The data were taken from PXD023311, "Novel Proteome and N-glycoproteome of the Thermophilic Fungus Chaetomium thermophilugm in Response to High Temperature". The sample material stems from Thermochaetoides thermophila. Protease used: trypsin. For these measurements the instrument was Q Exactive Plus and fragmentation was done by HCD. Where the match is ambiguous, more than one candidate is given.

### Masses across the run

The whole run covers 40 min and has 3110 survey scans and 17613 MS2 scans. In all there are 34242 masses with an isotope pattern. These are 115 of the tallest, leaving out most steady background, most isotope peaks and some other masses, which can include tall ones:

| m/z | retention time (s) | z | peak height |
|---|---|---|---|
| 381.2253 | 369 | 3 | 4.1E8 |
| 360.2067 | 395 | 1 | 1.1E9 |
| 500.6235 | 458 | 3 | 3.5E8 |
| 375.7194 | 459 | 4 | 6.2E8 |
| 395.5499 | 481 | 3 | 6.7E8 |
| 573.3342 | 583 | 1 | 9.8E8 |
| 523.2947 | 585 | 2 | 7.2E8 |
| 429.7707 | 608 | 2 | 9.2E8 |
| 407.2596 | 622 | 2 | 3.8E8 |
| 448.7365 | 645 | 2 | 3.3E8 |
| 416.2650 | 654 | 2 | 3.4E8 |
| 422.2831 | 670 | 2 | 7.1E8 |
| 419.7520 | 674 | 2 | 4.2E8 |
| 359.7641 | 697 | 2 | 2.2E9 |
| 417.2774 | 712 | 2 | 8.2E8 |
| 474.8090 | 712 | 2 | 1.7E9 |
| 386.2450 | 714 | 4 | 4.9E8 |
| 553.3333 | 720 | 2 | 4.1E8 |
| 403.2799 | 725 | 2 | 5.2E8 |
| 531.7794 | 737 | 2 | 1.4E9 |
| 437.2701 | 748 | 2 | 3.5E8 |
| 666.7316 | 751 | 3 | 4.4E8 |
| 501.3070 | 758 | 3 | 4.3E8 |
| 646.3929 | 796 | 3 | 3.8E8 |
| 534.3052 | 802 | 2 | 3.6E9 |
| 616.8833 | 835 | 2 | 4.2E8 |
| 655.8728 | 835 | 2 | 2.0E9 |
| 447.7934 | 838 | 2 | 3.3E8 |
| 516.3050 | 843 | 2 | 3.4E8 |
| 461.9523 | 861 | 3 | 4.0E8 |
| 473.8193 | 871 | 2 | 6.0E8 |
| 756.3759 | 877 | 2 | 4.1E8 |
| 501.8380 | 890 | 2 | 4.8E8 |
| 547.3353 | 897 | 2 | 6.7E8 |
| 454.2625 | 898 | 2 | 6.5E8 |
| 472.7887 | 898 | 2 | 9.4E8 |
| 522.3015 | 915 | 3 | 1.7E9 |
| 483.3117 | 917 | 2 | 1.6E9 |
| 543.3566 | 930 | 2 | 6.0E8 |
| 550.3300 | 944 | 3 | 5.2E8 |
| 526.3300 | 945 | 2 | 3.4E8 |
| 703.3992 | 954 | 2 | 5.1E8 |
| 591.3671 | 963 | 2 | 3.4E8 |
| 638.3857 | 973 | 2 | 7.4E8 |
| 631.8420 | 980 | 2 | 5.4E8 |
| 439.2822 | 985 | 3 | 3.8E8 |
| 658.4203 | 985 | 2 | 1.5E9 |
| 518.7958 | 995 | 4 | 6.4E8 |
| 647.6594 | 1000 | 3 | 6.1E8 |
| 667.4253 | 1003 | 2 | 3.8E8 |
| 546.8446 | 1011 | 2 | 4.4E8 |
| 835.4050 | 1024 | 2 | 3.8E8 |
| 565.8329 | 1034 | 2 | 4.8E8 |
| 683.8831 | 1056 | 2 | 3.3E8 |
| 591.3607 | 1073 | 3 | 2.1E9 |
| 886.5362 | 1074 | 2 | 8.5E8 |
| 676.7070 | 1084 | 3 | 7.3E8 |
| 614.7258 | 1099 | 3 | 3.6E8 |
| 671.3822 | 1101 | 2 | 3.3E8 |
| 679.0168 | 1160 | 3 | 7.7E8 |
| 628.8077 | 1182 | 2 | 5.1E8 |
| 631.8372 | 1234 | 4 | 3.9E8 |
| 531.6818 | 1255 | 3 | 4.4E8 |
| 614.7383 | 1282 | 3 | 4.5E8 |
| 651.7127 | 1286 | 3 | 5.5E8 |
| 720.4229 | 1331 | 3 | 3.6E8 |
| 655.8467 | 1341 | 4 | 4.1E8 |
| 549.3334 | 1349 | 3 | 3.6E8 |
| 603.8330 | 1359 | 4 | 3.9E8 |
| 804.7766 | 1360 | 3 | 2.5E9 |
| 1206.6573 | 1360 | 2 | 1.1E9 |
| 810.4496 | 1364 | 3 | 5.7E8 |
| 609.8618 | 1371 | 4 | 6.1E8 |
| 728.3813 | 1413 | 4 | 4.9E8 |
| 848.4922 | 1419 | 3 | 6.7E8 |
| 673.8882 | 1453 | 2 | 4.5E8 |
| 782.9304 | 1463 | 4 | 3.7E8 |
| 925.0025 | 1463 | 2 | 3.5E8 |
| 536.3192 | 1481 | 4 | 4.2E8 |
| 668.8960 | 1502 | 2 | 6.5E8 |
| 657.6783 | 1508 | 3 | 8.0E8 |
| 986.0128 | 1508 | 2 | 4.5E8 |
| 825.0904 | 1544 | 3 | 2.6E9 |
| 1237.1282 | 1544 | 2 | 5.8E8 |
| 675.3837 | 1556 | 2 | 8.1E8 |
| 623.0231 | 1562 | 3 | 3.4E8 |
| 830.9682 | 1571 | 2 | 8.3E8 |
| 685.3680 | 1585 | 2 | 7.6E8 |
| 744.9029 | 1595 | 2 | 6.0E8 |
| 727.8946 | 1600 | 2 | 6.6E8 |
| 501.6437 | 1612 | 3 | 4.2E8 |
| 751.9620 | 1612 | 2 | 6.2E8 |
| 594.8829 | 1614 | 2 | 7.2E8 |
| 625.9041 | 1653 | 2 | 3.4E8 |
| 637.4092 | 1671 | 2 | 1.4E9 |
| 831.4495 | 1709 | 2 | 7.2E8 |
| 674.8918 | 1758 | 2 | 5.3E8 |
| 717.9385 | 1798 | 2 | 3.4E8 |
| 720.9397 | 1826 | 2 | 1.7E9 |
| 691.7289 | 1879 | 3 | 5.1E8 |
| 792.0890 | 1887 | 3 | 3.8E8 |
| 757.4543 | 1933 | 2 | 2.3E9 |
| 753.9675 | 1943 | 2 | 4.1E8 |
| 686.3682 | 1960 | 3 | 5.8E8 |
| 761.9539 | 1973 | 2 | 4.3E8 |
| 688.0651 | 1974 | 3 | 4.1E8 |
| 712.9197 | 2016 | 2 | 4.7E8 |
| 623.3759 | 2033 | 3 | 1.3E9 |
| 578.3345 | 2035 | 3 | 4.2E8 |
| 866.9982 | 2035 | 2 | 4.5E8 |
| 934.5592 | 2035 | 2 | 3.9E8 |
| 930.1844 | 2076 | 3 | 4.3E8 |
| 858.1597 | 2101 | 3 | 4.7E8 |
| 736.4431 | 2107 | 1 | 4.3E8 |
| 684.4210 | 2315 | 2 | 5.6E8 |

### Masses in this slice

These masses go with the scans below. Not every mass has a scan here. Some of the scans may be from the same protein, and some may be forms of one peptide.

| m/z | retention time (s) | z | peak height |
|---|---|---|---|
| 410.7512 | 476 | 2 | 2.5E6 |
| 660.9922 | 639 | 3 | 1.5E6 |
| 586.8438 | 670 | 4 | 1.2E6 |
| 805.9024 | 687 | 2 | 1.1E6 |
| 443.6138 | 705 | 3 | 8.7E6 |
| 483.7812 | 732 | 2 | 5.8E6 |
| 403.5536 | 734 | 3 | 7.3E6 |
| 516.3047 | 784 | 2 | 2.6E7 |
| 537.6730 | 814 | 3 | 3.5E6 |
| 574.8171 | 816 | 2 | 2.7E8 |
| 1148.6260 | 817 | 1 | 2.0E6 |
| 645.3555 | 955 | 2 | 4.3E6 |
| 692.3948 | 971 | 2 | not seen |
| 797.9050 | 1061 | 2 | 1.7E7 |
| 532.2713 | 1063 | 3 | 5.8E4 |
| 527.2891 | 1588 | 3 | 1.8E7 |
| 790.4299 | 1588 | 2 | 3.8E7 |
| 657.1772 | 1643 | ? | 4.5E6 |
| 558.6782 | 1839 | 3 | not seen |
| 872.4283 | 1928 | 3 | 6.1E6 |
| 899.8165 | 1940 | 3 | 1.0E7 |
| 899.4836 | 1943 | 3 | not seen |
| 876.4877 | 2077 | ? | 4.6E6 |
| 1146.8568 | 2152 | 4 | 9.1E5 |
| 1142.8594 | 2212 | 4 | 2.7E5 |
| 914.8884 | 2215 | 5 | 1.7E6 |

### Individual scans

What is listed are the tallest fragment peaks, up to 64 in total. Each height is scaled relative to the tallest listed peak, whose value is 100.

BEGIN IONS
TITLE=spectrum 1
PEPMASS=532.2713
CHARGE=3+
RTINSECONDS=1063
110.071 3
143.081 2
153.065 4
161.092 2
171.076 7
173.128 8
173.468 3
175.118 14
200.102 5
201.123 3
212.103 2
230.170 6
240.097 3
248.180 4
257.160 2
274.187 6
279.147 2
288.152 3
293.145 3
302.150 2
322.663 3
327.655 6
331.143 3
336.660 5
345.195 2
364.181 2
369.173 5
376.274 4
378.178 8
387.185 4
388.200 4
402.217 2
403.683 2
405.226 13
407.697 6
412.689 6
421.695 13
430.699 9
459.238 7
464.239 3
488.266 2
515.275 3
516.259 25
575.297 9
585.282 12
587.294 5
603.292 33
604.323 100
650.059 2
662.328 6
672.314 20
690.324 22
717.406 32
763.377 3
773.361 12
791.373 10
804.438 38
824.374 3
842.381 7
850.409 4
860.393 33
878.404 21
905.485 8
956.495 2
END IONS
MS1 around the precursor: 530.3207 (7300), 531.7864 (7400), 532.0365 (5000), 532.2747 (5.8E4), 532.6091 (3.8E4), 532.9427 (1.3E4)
Assigned peaks:
  173.128 int. SI-CO
  175.118 y1
  200.102 int. AQ
  201.123 int. SI
  230.170 whole tag
  257.160 y2-NH3
  274.187 y2
  331.143 int. AQM
  345.195 b1
  388.200 y3-NH3
  402.217 b2
  405.226 y3
  459.238 b3
  488.266 a4
  515.275 y4-H2O
  516.259 b4
  575.297 a5
  585.282 b5-H2O
  587.294 y5-NH3
  603.292 b5
  604.323 y5
  662.328 a6
  672.314 b6-H2O
  690.324 b6
  717.406 y6
  763.377 a7
  773.361 b7-H2O
  791.373 b7
  804.438 y7
  850.409 a8
  860.393 b8-H2O
  878.404 b8
  905.485 y8
Suggested sequence: (tmt)-DGGGSSTSIAQMVR
Match confidence: high

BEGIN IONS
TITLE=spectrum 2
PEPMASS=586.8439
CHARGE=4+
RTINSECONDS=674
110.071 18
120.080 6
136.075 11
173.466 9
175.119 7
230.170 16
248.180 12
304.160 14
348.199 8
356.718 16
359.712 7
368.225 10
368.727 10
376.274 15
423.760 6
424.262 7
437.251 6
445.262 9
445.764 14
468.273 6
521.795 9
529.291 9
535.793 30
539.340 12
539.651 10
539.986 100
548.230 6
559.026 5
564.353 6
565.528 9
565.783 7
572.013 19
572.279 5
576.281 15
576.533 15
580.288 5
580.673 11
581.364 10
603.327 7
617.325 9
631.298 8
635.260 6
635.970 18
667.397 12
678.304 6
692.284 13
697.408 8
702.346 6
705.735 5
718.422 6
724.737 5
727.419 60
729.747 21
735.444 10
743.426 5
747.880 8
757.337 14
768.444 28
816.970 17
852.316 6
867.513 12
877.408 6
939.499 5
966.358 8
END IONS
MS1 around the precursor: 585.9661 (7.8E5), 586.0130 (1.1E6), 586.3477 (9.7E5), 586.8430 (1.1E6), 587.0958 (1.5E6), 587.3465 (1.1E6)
Assigned peaks:
  136.075 immonium Y
  230.170 whole tag
  356.718 b5^2
  376.274 y1
  539.986 b12^3
  564.353 y3
  667.397 int. PK(tmt)PN(deam)
  697.408 y8^2
  727.419 y4
  768.444 y10^2
  816.970 y11^2
  939.499 y6
Suggested sequence: (tmt)-TAPGRPAAPK(tmt)PN(deam)YTSK(tmt)
Match confidence: medium

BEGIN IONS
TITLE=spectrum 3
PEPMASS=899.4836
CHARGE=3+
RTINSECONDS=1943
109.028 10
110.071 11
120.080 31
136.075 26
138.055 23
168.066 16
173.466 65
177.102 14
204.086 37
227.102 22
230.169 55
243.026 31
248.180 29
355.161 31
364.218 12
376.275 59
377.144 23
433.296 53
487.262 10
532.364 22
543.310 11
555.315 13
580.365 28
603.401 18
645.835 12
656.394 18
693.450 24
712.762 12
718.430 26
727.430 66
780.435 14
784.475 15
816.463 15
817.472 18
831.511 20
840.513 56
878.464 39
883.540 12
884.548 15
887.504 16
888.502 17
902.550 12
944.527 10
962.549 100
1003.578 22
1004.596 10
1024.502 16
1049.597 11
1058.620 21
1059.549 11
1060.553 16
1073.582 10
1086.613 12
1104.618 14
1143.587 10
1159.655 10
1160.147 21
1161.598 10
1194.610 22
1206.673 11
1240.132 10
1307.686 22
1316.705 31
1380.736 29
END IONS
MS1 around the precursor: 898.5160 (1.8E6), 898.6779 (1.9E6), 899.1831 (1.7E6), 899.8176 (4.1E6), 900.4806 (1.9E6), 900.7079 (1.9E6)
Assigned peaks:
  120.080 immonium F
  136.075 immonium Y
  230.169 whole tag
  355.161 int. PEQ
  376.275 y1
  543.310 b3
  580.365 y3
  656.394 b4
  693.450 y4
  727.430 b5
  840.513 b6
  962.549 y7
  1003.578 b7
  1073.582 y8-NH3
  1086.613 b8-H2O
  1104.618 b8
  1316.705 y10
  1380.736 b10
Suggested sequence: (tmt)-NQAIALYTFEPEQPGDLGFK(tmt)
Match confidence: fairly high

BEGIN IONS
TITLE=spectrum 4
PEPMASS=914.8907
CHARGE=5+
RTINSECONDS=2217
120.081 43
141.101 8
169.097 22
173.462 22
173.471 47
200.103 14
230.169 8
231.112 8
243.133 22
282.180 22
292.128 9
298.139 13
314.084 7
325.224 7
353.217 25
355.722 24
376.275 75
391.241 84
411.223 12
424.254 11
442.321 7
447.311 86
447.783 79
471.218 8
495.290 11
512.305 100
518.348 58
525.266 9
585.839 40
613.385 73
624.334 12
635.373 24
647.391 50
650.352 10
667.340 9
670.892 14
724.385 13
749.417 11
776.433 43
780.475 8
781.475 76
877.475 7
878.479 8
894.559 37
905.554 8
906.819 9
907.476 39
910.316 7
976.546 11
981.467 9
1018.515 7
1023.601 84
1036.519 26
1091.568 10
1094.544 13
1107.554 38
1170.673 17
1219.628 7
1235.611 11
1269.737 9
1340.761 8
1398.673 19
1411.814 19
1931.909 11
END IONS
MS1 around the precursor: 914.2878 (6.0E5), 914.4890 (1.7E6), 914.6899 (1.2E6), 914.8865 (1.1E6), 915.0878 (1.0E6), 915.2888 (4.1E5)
Assigned peaks:
  120.081 immonium F
  141.101 int. PA-CO
  169.097 int. PA
  200.103 int. AQ
  230.169 whole tag
  243.133 int. LE
  282.180 int. PAL
  292.128 int. QY
  298.139 int. PAE
  353.217 int. APAL
  376.275 y1
  411.223 int. PALE
  442.321 b2
  447.311 y2
  471.218 int. QVDQ
  518.348 y3
  525.266 int. PAEVQ
  613.385 b4
  624.334 int. PAEVQV
  647.391 y4
  776.433 y5
  781.475 b6
  894.559 b7
  907.476 y6
  1018.515 y7-H2O
  1023.601 b8
  1036.519 y7
  1107.554 y8
  1170.673 b9
  1235.611 y9
  1269.737 b10
  1398.673 y10
  1411.814 b12
Suggested sequence: (tmt)-LVGNPALEFVAAPALAPAEVQVDQNLLAQYQAEMEEAAK(tmt) as its M+3 isotope
Match confidence: fairly high

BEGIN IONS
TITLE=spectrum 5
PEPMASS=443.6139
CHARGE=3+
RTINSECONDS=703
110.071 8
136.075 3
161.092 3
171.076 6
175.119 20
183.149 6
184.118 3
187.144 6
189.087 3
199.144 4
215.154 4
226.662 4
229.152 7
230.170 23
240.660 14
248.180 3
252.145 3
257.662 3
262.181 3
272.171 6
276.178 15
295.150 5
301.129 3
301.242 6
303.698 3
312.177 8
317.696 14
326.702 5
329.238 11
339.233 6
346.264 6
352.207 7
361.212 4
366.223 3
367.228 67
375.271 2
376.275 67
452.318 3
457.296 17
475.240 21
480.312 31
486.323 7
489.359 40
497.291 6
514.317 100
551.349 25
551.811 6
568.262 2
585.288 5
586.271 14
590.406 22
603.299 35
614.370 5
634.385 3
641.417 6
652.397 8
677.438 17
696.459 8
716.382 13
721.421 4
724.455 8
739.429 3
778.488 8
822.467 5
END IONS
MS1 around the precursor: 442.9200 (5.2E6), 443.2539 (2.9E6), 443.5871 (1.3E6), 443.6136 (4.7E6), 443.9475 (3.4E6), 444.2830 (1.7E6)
Assigned peaks:
  110.071 immonium H
  161.092 int. TS-CO
  171.076 int. TS-H2O
  184.118 b1^2
  189.087 int. TS
  230.170 whole tag
  240.660 b2^2
  276.178 b3^2
  317.696 b4-H2O^2
  326.702 b4^2
  339.233 a1
  361.212 b5-H2O^2
  367.228 b1
  376.275 y1
  452.318 a2
  480.312 b2
  489.359 y2
  551.349 b3
  590.406 y3
  634.385 b4-H2O
  652.397 b4
  677.438 y4
  721.421 b5-H2O
  739.429 b5
  778.488 y5
  822.467 b6-H2O
Suggested sequence: (tmt)-HLATSTIK(tmt)
Match confidence: high
Probably mixed in: (tmt)-VQGPIQYHR (3+, m/z 442.92): y1 175.119, y2 312.177, b2 457.296, y3 475.240, b3 514.317, y4 603.299, y5 716.382, b5 724.455

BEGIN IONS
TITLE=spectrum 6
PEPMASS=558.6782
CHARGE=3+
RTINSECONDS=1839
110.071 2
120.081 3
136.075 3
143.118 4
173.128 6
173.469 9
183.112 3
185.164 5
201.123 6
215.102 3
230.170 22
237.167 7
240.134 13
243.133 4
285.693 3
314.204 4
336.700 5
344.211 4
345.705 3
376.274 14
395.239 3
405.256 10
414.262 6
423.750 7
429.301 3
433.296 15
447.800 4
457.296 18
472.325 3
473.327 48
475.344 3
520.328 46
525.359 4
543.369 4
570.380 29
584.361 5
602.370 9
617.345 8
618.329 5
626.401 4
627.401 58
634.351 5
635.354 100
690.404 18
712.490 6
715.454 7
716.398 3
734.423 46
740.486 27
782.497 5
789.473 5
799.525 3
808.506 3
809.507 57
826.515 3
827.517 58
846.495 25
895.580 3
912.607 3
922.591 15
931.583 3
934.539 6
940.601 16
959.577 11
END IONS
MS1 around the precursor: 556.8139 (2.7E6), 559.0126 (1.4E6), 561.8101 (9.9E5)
Assigned peaks: no ion series assigned
Suggested sequence: unassigned

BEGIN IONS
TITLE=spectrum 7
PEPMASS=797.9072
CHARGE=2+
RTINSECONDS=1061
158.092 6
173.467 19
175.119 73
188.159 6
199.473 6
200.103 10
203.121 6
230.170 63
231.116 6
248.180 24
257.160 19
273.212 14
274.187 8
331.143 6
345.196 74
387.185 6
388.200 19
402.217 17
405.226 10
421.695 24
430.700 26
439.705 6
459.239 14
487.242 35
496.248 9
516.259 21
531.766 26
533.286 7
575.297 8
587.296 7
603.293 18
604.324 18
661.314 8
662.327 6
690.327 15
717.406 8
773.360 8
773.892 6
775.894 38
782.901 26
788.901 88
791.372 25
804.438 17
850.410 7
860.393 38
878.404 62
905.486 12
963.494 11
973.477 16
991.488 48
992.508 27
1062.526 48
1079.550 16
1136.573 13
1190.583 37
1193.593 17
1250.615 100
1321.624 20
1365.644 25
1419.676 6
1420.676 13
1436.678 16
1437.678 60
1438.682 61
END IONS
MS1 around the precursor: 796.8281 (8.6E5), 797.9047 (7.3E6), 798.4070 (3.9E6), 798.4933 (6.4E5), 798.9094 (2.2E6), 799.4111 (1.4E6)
The same neutral mass as scan 1, in a different charge state and at about the same time. Shared peaks include that scan's b8, y1, y2, y3, y5, y6, y7 and y8.
Assigned peaks:
  158.092 y1-NH3
  175.119 y1
  200.103 int. AQ
  203.121 int. MV-CO
  230.170 whole tag
  231.116 int. MV
  257.160 y2-NH3
  274.187 y2
  331.143 int. AQM
  345.196 b1
  388.200 y3-NH3
  402.217 b2
  405.226 y3
  459.239 b3
  516.259 b4
  531.766 y10-NH3^2
  533.286 y4
  575.297 a5
  587.296 y5-NH3
  603.293 b5
  604.324 y5
  662.327 a6
  690.327 b6
  717.406 y6
  773.360 b7-H2O
  788.901 p-H2O^2
  791.372 b7
  804.438 y7
  850.410 a8
  860.393 b8-H2O
  878.404 b8
  905.486 y8
  963.494 a9
  973.477 b9-H2O
  991.488 b9
  1062.526 b10
  1079.550 y10
  1136.573 y11
  1190.583 b11
  1193.593 y12
  1250.615 y13
  1321.624 b12
Suggested sequence: (tmt)-DGGGSSTSIAQMVR
Match confidence: high

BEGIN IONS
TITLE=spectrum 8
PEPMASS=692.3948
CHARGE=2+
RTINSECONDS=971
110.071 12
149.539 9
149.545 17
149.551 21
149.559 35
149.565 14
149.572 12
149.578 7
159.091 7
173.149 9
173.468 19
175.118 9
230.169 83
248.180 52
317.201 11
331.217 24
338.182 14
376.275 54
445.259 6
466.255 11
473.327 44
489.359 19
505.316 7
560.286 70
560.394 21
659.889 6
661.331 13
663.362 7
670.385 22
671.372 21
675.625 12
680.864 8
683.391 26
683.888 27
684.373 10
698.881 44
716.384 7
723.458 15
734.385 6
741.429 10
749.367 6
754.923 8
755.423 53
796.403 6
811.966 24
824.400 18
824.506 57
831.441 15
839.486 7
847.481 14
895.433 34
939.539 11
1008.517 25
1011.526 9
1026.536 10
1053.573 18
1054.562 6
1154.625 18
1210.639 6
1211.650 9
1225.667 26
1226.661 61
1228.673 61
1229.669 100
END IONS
Assigned peaks:
  230.169 whole tag
  331.217 b1
  376.275 y1
  445.259 b2
  489.359 y2
  560.286 b3
  560.394 y3
  661.331 b4
  683.391 p-H2O^2
  683.888 p-NH3^2
  723.458 y4
  796.403 a5
  824.400 b5
  824.506 y5
  895.433 b6
  939.539 y6
  1008.517 b7
  1053.573 y7
Suggested sequence: (tmt)-TNN(deam)TYALK(tmt)
Match confidence: high

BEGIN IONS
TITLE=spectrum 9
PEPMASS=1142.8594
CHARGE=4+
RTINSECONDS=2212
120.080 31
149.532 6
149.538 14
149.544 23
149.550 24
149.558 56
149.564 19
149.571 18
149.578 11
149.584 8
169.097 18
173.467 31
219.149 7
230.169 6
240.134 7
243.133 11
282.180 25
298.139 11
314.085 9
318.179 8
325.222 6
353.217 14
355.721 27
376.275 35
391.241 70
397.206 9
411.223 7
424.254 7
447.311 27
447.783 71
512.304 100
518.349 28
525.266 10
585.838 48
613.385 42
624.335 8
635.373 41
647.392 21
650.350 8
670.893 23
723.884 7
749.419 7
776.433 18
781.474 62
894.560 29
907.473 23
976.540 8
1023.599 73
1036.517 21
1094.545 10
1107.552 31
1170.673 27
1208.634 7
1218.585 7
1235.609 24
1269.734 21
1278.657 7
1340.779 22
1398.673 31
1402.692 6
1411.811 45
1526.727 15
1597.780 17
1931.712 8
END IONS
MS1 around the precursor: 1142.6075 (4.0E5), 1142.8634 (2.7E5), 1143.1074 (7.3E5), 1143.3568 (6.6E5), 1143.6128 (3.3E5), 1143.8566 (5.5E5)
Assigned peaks:
  120.080 immonium F
  169.097 int. PA
  230.169 whole tag
  240.134 int. AAP
  243.133 int. LE
  282.180 int. PAL
  298.139 int. PAE
  318.179 int. FVA
  353.217 int. APAL
  376.275 y1
  397.206 int. PAEV
  411.223 int. PALE
  447.311 y2
  518.349 y3
  525.266 int. PAEVQ
  613.385 b4
  624.335 int. PAEVQV
  647.392 y4
  776.433 y5
  781.474 b6
  894.560 b7
  907.473 y6
  1023.599 b8
  1036.517 y7
  1107.552 y8
  1170.673 b9
  1218.585 y9-NH3
  1235.609 y9
  1269.734 b10
  1340.779 b11
  1398.673 y10
  1402.692 y23^2
  1411.811 b12
  1526.727 y11
  1597.780 y12
Suggested sequence: (tmt)-LVGNPALEFVAAPALAPAEVQVDQNLLAQYQAEMEEAAK(tmt) as its M+1 isotope
Match confidence: fairly high

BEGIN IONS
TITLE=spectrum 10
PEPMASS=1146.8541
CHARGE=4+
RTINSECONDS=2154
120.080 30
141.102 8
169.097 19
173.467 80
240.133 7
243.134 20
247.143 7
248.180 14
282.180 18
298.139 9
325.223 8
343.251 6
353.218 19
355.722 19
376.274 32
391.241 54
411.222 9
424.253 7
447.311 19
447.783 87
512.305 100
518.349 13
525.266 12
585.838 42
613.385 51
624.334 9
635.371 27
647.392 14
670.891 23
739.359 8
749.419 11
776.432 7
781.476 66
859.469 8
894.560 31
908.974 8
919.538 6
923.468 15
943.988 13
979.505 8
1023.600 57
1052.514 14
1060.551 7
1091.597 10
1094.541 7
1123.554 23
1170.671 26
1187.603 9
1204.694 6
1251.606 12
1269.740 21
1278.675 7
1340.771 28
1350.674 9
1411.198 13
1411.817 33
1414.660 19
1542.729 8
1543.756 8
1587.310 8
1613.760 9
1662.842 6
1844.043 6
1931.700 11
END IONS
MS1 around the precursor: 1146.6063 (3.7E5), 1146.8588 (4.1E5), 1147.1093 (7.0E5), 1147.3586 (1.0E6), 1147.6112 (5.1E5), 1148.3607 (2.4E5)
Assigned peaks:
  120.080 immonium F
  141.102 int. PA-CO
  169.097 int. PA
  240.133 int. AAP
  243.134 int. LE
  247.143 int. FV
  282.180 int. PAL
  298.139 int. PAE
  343.251 b1
  353.218 int. APAL
  376.274 y1
  411.222 int. PALE
  447.311 y2
  518.349 y3
  525.266 int. PAEVQ
  613.385 b4
  624.334 int. PAEVQV
  647.392 y4
  776.432 y5
  781.476 b6
  859.469 y6-CH4SO
  894.560 b7
  923.468 y6
  1023.600 b8
  1052.514 y7
  1123.554 y8
  1170.671 b9
  1187.603 y9-CH4SO
  1251.606 y9
  1269.740 b10
  1340.771 b11
  1350.674 y10-CH4SO
  1411.198 y23^2
  1411.817 b12
  1414.660 y10
  1542.729 y11
  1587.310 y27^2
  1613.760 y12
  1662.842 y13-CH4SO
  1844.043 b17-NH3
Suggested sequence: (tmt)-LVGNPALEFVAAPALAPAEVQVDQN(deam)LLAQYQAEM(ox)EEAAK(tmt)
Match confidence: very low
Other possibilities: (tmt)-LVGNPALEFVAAPALAPAEVQVDQNLLAQYQAEM(ox)EEAAK(tmt) as its M+1 isotope [very low]; (tmt)-LVGNPALEFVAAPALAPAEVQ(deam)VDQNLLAQYQAEM(ox)EEAAK(tmt) [very low]; (tmt)-LVGNPALEFVAAPALAPAEVQVDQ(deam)NLLAQYQAEM(ox)EEAAK(tmt) [very low]
The extra dalton could be deamidation or an isotope peak.

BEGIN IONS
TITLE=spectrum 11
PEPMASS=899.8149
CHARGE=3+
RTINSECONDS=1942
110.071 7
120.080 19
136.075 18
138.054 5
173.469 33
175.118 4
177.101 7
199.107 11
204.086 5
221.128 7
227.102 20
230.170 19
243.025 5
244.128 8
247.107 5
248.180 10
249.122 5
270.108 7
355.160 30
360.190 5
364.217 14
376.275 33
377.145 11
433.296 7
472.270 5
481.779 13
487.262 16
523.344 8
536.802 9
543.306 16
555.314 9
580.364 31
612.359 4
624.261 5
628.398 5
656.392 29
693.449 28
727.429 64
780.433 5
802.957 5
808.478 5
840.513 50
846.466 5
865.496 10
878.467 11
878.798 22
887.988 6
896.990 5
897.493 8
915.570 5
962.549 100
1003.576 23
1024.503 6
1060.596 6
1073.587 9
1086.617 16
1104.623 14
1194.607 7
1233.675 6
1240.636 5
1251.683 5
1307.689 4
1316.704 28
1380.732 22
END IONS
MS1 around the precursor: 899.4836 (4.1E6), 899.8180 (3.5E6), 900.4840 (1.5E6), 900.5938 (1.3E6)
Assigned peaks:
  120.080 immonium F
  136.075 immonium Y
  199.107 int. EP-CO
  221.128 int. TF-CO
  227.102 int. EP
  230.170 whole tag
  249.122 int. TF
  270.108 int. PGD
  355.160 int. PEQ
  376.275 y1
  472.270 b2
  481.779 y7^2
  523.344 y2
  536.802 y8-H2O^2
  543.306 b3
  580.364 y3
  624.261 int. PEQPGD
  628.398 a4
  656.392 b4
  693.449 y4
  727.429 b5
  808.478 y5
  840.513 b6
  865.496 y6
  962.549 y7
  1003.576 b7
  1073.587 y8-NH3
  1086.617 b8-H2O
  1104.623 b8
  1233.675 b9-H2O
  1251.683 b9
  1316.704 y10
  1380.732 b10
Suggested sequence: (tmt)-NQAIALYTFEPEQPGDLGFK(tmt) as its M+1 isotope
Match confidence: high

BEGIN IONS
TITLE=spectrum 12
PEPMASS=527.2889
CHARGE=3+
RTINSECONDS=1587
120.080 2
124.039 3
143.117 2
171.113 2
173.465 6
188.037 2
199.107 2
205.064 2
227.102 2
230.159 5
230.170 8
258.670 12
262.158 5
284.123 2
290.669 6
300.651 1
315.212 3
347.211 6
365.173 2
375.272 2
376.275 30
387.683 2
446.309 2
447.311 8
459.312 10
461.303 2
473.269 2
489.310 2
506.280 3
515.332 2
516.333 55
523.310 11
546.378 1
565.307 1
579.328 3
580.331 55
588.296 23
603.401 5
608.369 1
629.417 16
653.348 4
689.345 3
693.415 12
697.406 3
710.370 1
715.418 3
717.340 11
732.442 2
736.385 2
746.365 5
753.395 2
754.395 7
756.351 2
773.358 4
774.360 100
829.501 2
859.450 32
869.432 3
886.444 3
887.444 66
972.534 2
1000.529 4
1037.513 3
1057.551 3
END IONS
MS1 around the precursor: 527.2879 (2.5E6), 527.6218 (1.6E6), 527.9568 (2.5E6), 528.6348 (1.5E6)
Assigned peaks:
  143.117 int. GL-CO
  171.113 int. GL
  205.064 int. GM(ox)
  230.159 y2-CH4SO^2
  230.170 whole tag
  258.670 y3-CH4SO^2
  262.158 y2^2
  290.669 y3^2
  315.212 y4-CH4SO^2
  347.211 y4^2
  376.275 y1
  459.312 y2-CH4SO
  473.269 b2
  506.280 y2-NH3
  516.333 y3-CH4SO
  523.310 y2
  580.331 y3
  588.296 b3
  629.417 y4-CH4SO
  689.345 a4
  693.415 y4
  717.340 b4
  746.365 a5
  756.351 b5-H2O
  774.360 b5
  859.450 a6
  869.432 b6-H2O
  887.444 b6
  972.534 a7
  1000.529 b7
  1057.551 b8
Suggested sequence: (tmt)-GWDEGLLGM(ox)K(tmt)
Match confidence: high

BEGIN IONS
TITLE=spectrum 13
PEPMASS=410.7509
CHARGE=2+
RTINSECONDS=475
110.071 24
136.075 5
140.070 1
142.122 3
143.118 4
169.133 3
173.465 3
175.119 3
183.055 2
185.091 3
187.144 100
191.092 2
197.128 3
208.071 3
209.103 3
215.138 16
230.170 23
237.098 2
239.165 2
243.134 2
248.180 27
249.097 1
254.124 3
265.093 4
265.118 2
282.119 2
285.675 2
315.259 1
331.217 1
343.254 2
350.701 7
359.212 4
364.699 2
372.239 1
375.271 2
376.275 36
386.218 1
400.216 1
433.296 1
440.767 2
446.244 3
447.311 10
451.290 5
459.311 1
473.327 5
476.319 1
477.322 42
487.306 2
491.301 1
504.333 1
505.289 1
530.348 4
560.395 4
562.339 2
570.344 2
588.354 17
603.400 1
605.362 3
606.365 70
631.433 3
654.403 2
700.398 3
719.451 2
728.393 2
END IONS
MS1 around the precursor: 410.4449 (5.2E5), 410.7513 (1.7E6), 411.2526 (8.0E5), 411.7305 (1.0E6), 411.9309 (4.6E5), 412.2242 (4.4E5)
Assigned peaks: no ion series assigned
Suggested sequence: unidentified

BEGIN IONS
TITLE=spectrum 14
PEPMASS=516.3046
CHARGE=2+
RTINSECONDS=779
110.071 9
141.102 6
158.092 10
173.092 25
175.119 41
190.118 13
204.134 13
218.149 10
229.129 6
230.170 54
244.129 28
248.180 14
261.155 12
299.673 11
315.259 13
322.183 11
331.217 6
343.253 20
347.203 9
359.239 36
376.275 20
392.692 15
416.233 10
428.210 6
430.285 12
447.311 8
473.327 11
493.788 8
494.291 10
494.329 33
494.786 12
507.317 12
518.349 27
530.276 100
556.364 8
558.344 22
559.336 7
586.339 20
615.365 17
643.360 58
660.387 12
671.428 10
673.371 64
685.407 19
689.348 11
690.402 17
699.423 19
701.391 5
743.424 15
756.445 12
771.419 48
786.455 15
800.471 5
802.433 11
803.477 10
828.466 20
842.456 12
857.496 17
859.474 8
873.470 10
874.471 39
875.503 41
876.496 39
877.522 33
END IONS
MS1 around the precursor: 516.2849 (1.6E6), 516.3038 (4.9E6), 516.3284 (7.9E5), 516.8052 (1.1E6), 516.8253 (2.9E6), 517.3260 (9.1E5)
Assigned peaks:
  158.092 y1-NH3
  175.119 y1
  229.129 y2-NH3
  230.170 whole tag
  331.217 b1
  359.239 y3
  430.285 b2
  558.344 b3
  673.371 b4
  701.391 y6
  786.455 b5
  857.496 b6
Suggested sequence: (tmt)-TVQDLAR
Match confidence: medium

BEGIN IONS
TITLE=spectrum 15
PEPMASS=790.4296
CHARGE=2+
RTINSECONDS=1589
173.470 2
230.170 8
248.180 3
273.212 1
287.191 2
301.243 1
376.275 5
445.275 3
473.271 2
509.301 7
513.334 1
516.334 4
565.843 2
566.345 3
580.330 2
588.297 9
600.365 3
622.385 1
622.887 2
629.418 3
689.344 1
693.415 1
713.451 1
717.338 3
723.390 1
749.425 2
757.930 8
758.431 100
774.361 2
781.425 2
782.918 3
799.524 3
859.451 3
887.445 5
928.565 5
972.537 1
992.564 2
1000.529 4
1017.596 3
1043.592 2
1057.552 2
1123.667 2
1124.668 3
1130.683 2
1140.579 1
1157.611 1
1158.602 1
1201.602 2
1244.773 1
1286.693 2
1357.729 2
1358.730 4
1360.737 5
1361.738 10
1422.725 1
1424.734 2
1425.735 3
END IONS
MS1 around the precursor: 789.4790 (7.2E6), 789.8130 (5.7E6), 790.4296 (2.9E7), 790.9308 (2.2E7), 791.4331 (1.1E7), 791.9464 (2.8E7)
Same neutral mass as scan 12, in a different charge state and at about the same time. Recurring here: scan 12's b4, b5, b6, b7, b8, y1, y3 and y4.
Assigned peaks:
  230.170 whole tag
  287.191 b1
  376.275 y1
  445.275 a2
  473.271 b2
  516.334 y3-CH4SO
  580.330 y3
  588.297 b3
  629.418 y4-CH4SO
  689.344 a4
  693.415 y4
  717.338 b4
  758.431 p-CH4SO^2
  774.361 b5
  781.425 p-H2O^2
  799.524 y6-CH4SO
  859.451 a6
  887.445 b6
  928.565 y7-CH4SO
  972.537 a7
  992.564 y7
  1000.529 b7
  1043.592 y8-CH4SO
  1057.552 b8
  1140.579 b9-CH4SO
Suggested sequence: (tmt)-GWDEGLLGM(ox)K(tmt)
Match confidence: fairly high
Other possibilities: (tmt)-GWDEAVLGM(ox)K(tmt) [very low]
Different peptides fit this precursor.

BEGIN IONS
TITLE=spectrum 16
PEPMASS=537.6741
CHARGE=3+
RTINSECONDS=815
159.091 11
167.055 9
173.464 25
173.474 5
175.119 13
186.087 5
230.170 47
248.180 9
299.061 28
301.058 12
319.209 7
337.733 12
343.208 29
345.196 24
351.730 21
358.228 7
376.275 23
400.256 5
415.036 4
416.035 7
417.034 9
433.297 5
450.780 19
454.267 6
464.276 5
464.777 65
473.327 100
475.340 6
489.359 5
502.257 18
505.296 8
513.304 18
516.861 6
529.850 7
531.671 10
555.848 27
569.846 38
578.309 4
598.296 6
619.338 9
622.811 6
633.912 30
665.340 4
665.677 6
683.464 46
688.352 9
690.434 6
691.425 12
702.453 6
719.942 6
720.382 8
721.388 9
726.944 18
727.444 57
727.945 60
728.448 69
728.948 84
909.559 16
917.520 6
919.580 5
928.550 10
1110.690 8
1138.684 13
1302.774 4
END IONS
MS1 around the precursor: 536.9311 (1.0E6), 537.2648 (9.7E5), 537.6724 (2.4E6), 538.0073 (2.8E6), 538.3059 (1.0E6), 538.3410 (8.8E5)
Assigned peaks:
  230.170 whole tag
  345.196 b1
  351.730 b2^2
  376.275 y1
  400.256 b3^2
  464.777 b4^2
  473.327 y2
  513.304 b5^2
  531.671 p-H2O^3
  569.846 b6^2
  633.912 y7^2
  683.464 y4
  702.453 b2
  909.559 y6
  928.550 b4
  1110.690 a6
  1138.684 b6
Suggested sequence: (tmt)-DK(tmt)PEPLPK(tmt)
Match confidence: high

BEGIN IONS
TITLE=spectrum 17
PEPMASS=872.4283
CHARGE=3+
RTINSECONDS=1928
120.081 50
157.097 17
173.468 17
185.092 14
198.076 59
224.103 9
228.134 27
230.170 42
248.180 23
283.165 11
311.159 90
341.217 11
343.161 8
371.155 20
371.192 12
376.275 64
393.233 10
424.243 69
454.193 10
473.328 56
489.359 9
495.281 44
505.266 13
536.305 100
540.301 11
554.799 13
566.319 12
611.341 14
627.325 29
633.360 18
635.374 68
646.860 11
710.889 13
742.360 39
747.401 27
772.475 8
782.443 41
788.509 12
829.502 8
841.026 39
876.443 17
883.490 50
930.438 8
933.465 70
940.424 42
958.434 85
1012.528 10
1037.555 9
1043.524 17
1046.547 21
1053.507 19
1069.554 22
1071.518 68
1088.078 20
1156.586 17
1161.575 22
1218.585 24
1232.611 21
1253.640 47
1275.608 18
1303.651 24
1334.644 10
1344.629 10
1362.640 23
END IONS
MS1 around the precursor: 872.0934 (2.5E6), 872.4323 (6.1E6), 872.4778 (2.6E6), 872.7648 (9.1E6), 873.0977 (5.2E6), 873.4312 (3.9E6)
Assigned peaks:
  120.081 immonium F
  157.097 int. SP-CO
  185.092 int. SP
  230.170 whole tag
  371.155 int. PSGE
  376.275 y1
  393.233 b1
  536.305 y2
  540.301 b2
  635.374 y3
  742.360 b4
  782.443 y4
  883.490 y5
  930.438 a6
  940.424 b6-H2O
  958.434 b6
  1012.528 y6
  1043.524 a7
  1053.507 b7-H2O
  1069.554 y7
  1071.518 b7
  1156.586 y8
  1218.585 b8
  1253.640 y9
  1275.608 b9
  1334.644 a10
  1344.629 b10-H2O
  1362.640 b10
Suggested sequence: (tmt)-YFSDESLFGSPSGETFVC(cam)K(tmt)
Match confidence: high

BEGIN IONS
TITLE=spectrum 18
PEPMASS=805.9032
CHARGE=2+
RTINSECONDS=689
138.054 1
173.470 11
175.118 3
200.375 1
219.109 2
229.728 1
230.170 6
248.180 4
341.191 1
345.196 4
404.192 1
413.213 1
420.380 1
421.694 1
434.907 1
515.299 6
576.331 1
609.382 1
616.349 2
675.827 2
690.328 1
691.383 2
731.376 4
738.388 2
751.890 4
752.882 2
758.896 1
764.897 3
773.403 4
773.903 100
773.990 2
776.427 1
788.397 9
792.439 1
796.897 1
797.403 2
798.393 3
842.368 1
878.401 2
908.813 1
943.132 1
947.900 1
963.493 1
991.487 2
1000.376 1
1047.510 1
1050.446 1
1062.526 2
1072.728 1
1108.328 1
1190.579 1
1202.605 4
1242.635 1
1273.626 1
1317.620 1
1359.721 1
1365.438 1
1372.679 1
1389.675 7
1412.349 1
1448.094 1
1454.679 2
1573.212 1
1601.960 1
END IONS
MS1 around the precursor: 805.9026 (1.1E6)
Against scan 7, the neutral mass is about 15.99 Da heavier. Shared peaks include scan 7's b1, b6, b8, b9, b10, b11 and y1.
Assigned peaks:
  175.118 y1
  230.170 whole tag
  345.196 b1
  404.192 y3-NH3
  690.328 b6
  773.903 p-CH4SO^2
  796.897 p-H2O^2
  797.403 p-H2O^2+i
  878.401 b8
  963.493 a9
  991.487 b9
  1062.526 b10
  1190.579 b11
  1202.605 y13-CH4SO
  1273.626 b12-CH4SO
  1372.679 b13-CH4SO
Suggested sequence: (tmt)-DGGGSSTSIAQM(ox)VR
Match confidence: fairly high

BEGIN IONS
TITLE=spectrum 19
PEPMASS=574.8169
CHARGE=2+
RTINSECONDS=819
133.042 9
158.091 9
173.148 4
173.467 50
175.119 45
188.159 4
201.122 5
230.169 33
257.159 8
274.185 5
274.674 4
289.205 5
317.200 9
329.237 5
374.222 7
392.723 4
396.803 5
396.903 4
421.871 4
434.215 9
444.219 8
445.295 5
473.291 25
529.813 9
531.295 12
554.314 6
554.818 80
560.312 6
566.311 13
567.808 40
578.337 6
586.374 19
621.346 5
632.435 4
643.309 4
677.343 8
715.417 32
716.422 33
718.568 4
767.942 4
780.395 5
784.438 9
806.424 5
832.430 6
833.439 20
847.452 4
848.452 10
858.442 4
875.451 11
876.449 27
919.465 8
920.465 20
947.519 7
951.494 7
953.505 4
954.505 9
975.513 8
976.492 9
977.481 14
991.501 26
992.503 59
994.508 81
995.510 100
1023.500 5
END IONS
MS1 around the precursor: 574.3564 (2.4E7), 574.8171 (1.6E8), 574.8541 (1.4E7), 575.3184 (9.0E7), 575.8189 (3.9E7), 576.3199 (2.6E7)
Assigned peaks:
  133.042 immonium C(cam)
  158.091 y1-NH3
  175.119 y1
  230.169 whole tag
  257.159 y2-NH3
  274.185 y2
  289.205 a1
  317.200 b1
  374.222 b2
  434.215 y3
  445.295 a3
  473.291 b3
  586.374 b4
  715.417 b5
  832.430 y7
  847.452 a6
  875.451 b6
Suggested sequence: (tmt)-SGVIEC(cam)VR
Match confidence: high

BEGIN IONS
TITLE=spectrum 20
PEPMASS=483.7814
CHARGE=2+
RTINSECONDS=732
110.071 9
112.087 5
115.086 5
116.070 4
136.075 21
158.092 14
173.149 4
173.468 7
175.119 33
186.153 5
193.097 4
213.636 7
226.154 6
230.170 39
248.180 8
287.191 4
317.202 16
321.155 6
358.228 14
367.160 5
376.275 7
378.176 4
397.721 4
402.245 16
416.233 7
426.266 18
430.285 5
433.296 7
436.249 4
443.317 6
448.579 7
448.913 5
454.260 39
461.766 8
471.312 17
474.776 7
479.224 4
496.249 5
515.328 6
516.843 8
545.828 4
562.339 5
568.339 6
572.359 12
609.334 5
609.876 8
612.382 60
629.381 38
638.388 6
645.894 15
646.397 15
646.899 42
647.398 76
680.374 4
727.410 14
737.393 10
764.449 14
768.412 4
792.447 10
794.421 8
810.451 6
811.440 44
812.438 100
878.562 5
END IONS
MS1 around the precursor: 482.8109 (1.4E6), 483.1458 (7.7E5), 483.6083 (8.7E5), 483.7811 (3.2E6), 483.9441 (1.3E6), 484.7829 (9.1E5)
Assigned peaks:
  112.087 immonium R-NH3
  136.075 immonium Y
  158.092 y1-NH3
  175.119 y1
  230.170 whole tag
  287.191 b1
  321.155 y2-NH3
  358.228 b2
  378.176 y3-NH3
  443.317 a3
  471.312 b3
  474.776 p-H2O^2
  479.224 y4-NH3
  496.249 y4
  572.359 b4
  609.334 y5
  629.381 b5
  680.374 y6
  764.449 a6
  792.447 b6
Suggested sequence: (tmt)-GAITGYR
Match confidence: high

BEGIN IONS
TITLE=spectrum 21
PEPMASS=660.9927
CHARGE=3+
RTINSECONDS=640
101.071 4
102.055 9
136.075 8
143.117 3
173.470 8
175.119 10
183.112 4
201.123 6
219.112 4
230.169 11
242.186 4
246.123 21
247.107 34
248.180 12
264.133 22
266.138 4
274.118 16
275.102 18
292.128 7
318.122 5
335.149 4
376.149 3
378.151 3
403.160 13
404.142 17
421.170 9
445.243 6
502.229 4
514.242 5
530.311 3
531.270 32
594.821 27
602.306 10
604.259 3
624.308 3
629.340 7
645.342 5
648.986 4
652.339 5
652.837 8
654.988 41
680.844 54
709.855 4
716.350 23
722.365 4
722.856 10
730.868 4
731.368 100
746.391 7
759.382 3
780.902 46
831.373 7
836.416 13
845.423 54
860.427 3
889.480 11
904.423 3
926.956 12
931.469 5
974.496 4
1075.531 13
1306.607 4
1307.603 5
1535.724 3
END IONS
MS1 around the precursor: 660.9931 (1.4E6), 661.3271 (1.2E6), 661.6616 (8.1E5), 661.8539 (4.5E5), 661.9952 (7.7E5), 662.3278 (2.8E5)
Assigned peaks:
  101.071 a1
  102.055 immonium E
  136.075 immonium Y
  175.119 y1
  183.112 int. VT-H2O
  201.123 int. VT
  230.169 whole tag
  264.133 a2
  266.138 y4^2
  274.118 b2-H2O
  275.102 b2-NH3
  292.128 b2
  318.122 y2-NH3
  335.149 y2
  403.160 b3-H2O
  404.142 b3-NH3
  421.170 b3
  502.229 b4-H2O
  514.242 y4-NH3
  530.311 int. GDK(tmt)
  531.270 y4
  594.821 y8^2
  602.306 y5
  604.259 b5-NH3
  624.308 b9-H2O^2
  645.342 int. GDK(tmt)D
  652.339 y9^2
  652.837 y9^2+i
  654.988 p-H2O^3
  680.844 y10^2
  716.350 y6
  722.365 y11-H2O^2
  722.856 y11-NH3^2
  731.368 y11^2
  780.902 y12^2
  831.373 y7
  836.416 y13-H2O^2
  845.423 y13^2
  926.956 y14^2
Suggested sequence: QYEVTGDK(tmt)DNAPVC(cam)R
Match confidence: high

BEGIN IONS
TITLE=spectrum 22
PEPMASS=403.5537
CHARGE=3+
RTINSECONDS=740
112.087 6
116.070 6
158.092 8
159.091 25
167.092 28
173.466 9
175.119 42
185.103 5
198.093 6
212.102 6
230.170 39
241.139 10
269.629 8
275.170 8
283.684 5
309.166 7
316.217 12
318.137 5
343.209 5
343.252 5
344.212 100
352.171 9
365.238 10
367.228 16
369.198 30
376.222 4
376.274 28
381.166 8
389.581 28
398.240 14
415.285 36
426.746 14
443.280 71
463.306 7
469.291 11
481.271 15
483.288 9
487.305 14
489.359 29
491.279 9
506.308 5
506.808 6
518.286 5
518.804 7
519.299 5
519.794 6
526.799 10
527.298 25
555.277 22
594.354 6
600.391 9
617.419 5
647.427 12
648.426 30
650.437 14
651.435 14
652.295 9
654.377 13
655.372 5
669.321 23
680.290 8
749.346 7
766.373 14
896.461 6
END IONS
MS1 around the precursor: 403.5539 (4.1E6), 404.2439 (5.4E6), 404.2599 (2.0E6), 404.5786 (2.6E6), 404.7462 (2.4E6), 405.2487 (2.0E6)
Assigned peaks:
  112.087 immonium R-NH3
  158.092 y1-NH3
  159.091 immonium W
  175.119 y1
  185.103 y2^2
  212.102 int. PN
  230.170 whole tag
  269.629 y3-NH3^2
  316.217 a1
  344.212 b1
  352.171 y2-NH3
  369.198 y2
  381.166 int. WH(cam)
  415.285 a2
  443.280 b2
  555.277 y3
  652.295 y4-NH3
  654.377 b4
  669.321 y4
  749.346 y5-NH3
  766.373 y5
Suggested sequence: (tmt)-NVPNWH(cam)R
Match confidence: fairly high

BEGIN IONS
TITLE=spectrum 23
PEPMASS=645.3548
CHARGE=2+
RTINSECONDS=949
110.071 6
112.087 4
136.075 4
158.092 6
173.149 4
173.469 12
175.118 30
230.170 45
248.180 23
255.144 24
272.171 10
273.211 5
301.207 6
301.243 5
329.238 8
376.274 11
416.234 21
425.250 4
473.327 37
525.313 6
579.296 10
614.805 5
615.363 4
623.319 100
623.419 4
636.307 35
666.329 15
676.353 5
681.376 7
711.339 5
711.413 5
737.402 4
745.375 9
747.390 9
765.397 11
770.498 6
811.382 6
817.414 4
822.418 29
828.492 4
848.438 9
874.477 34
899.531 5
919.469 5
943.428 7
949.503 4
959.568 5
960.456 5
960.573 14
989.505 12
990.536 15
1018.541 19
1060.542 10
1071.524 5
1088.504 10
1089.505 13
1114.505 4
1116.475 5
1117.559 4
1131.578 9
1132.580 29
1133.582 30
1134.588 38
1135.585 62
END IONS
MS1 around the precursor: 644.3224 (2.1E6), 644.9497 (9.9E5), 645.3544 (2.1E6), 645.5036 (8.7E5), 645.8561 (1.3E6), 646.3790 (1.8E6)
Assigned peaks:
  112.087 immonium R-NH3
  136.075 immonium Y
  158.092 y1-NH3
  175.118 y1
  230.170 whole tag
  255.144 y2-NH3
  272.171 y2
  273.211 a1
  301.207 b1
  416.234 b2
  525.313 y5
  579.296 b3
  666.329 b4
  711.413 y7
  737.402 a5
  747.390 b5-H2O
  765.397 b5
  822.418 b6
  874.477 y8
  919.469 b7
  989.505 y9
  1018.541 b8
Suggested sequence: (tmt)-ADYSVGPVPR
Match confidence: high

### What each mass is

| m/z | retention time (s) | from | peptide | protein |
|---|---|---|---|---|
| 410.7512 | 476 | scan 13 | unassigned | - |
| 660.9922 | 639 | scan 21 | QYEVTGDK(tmt)DNAPVC(cam)R | Putative curved DNA-binding protein (G0S4S7) |
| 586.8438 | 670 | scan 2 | (tmt)-TAPGRPAAPK(tmt)PN(deam)YTSK(tmt) (uncertain) | Putative LAS seventeen-binding protein (G0S914), if the peptide is right |
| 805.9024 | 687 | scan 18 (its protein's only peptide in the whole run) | (tmt)-DGGGSSTSIAQM(ox)VR | Carboxylic ester hydrolase (G0SBZ2) (rests on one peptide) |
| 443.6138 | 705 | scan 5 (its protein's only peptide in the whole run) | (tmt)-HLATSTIK(tmt) | tRNA nucleotidyltransferase-like protein (G0S630) (rests on one peptide) |
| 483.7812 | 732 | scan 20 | (tmt)-GAITGYR | Uncharacterized protein (G0SI71) |
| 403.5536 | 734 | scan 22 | (tmt)-NVPNWH(cam)R | GTP-binding nuclear protein (G0SBL1) |
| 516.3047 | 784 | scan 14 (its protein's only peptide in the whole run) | (tmt)-TVQDLAR (uncertain) | Letm1 RBD domain-containing protein (G0SHU7), if the peptide is right (rests on one peptide) |
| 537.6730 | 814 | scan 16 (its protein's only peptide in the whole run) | (tmt)-DK(tmt)PEPLPK(tmt) | GTP cyclohydrolase 1 (G0SD20) (rests on one peptide) |
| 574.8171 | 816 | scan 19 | (tmt)-SGVIEC(cam)VR | Putative curved DNA-binding protein (G0S4S7) |
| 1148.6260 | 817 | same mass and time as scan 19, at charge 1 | (tmt)-SGVIEC(cam)VR | Putative curved DNA-binding protein (G0S4S7) |
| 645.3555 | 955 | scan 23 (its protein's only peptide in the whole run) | (tmt)-ADYSVGPVPR | Uncharacterized protein (G0S5S5) (rests on one peptide) |
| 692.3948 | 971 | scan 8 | (tmt)-TNN(deam)TYALK(tmt) | Putative curved DNA-binding protein (G0S4S7) |
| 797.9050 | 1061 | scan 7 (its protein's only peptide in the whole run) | (tmt)-DGGGSSTSIAQMVR | Carboxylic ester hydrolase (G0SBZ2) (rests on one peptide) |
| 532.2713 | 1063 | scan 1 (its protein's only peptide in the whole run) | (tmt)-DGGGSSTSIAQMVR | Carboxylic ester hydrolase (G0SBZ2) (rests on one peptide) |
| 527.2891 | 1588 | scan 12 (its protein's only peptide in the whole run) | (tmt)-GWDEGLLGM(ox)K(tmt) | peptidylprolyl isomerase (G0SH14) (rests on one peptide) |
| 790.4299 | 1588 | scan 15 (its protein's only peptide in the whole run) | (tmt)-GWDEGLLGM(ox)K(tmt) | peptidylprolyl isomerase (G0SH14) (rests on one peptide) |
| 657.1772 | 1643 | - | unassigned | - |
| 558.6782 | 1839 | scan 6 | unassigned | - |
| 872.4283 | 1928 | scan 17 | (tmt)-YFSDESLFGSPSGETFVC(cam)K(tmt) | Uncharacterized protein (G0SI71) |
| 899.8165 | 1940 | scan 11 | (tmt)-NQAIALYTFEPEQPGDLGFK(tmt) as its M+1 isotope | Putative LAS seventeen-binding protein (G0S914) |
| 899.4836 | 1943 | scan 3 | (tmt)-NQAIALYTFEPEQPGDLGFK(tmt) | Putative LAS seventeen-binding protein (G0S914) |
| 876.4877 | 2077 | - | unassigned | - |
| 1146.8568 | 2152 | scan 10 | (tmt)-LVGNPALEFVAAPALAPAEVQVDQN(deam)LLAQYQAEM(ox)EEAAK(tmt) (uncertain) | GTP-binding nuclear protein (G0SBL1) |
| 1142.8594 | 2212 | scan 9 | (tmt)-LVGNPALEFVAAPALAPAEVQVDQNLLAQYQAEMEEAAK(tmt) as its M+1 isotope | GTP-binding nuclear protein (G0SBL1) |
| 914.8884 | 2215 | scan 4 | (tmt)-LVGNPALEFVAAPALAPAEVQVDQNLLAQYQAEMEEAAK(tmt) as its M+3 isotope | GTP-binding nuclear protein (G0SBL1) |

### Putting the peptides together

- Scans 4, 9, 10 and 22: 2 peptides of GTP-binding nuclear protein (CTHT_0053970, G0SBL1, Chaetomium thermophilum). These scans cover residues 100-106 and 168-206 of its 216 residues.
- Scans 8, 19 and 21: 3 peptides of Putative curved DNA-binding protein (CTHT_0023380, G0S4S7, Chaetomium thermophilum). These scans cover residues 269-276, 309-316 and 322-336 of its 415 residues.
- Scans 17 and 20: 2 peptides of Uncharacterized protein (CTHT_0074730, G0SI71, Chaetomium thermophilum). These scans cover residues 123-129 and 295-313 of its 313 residues.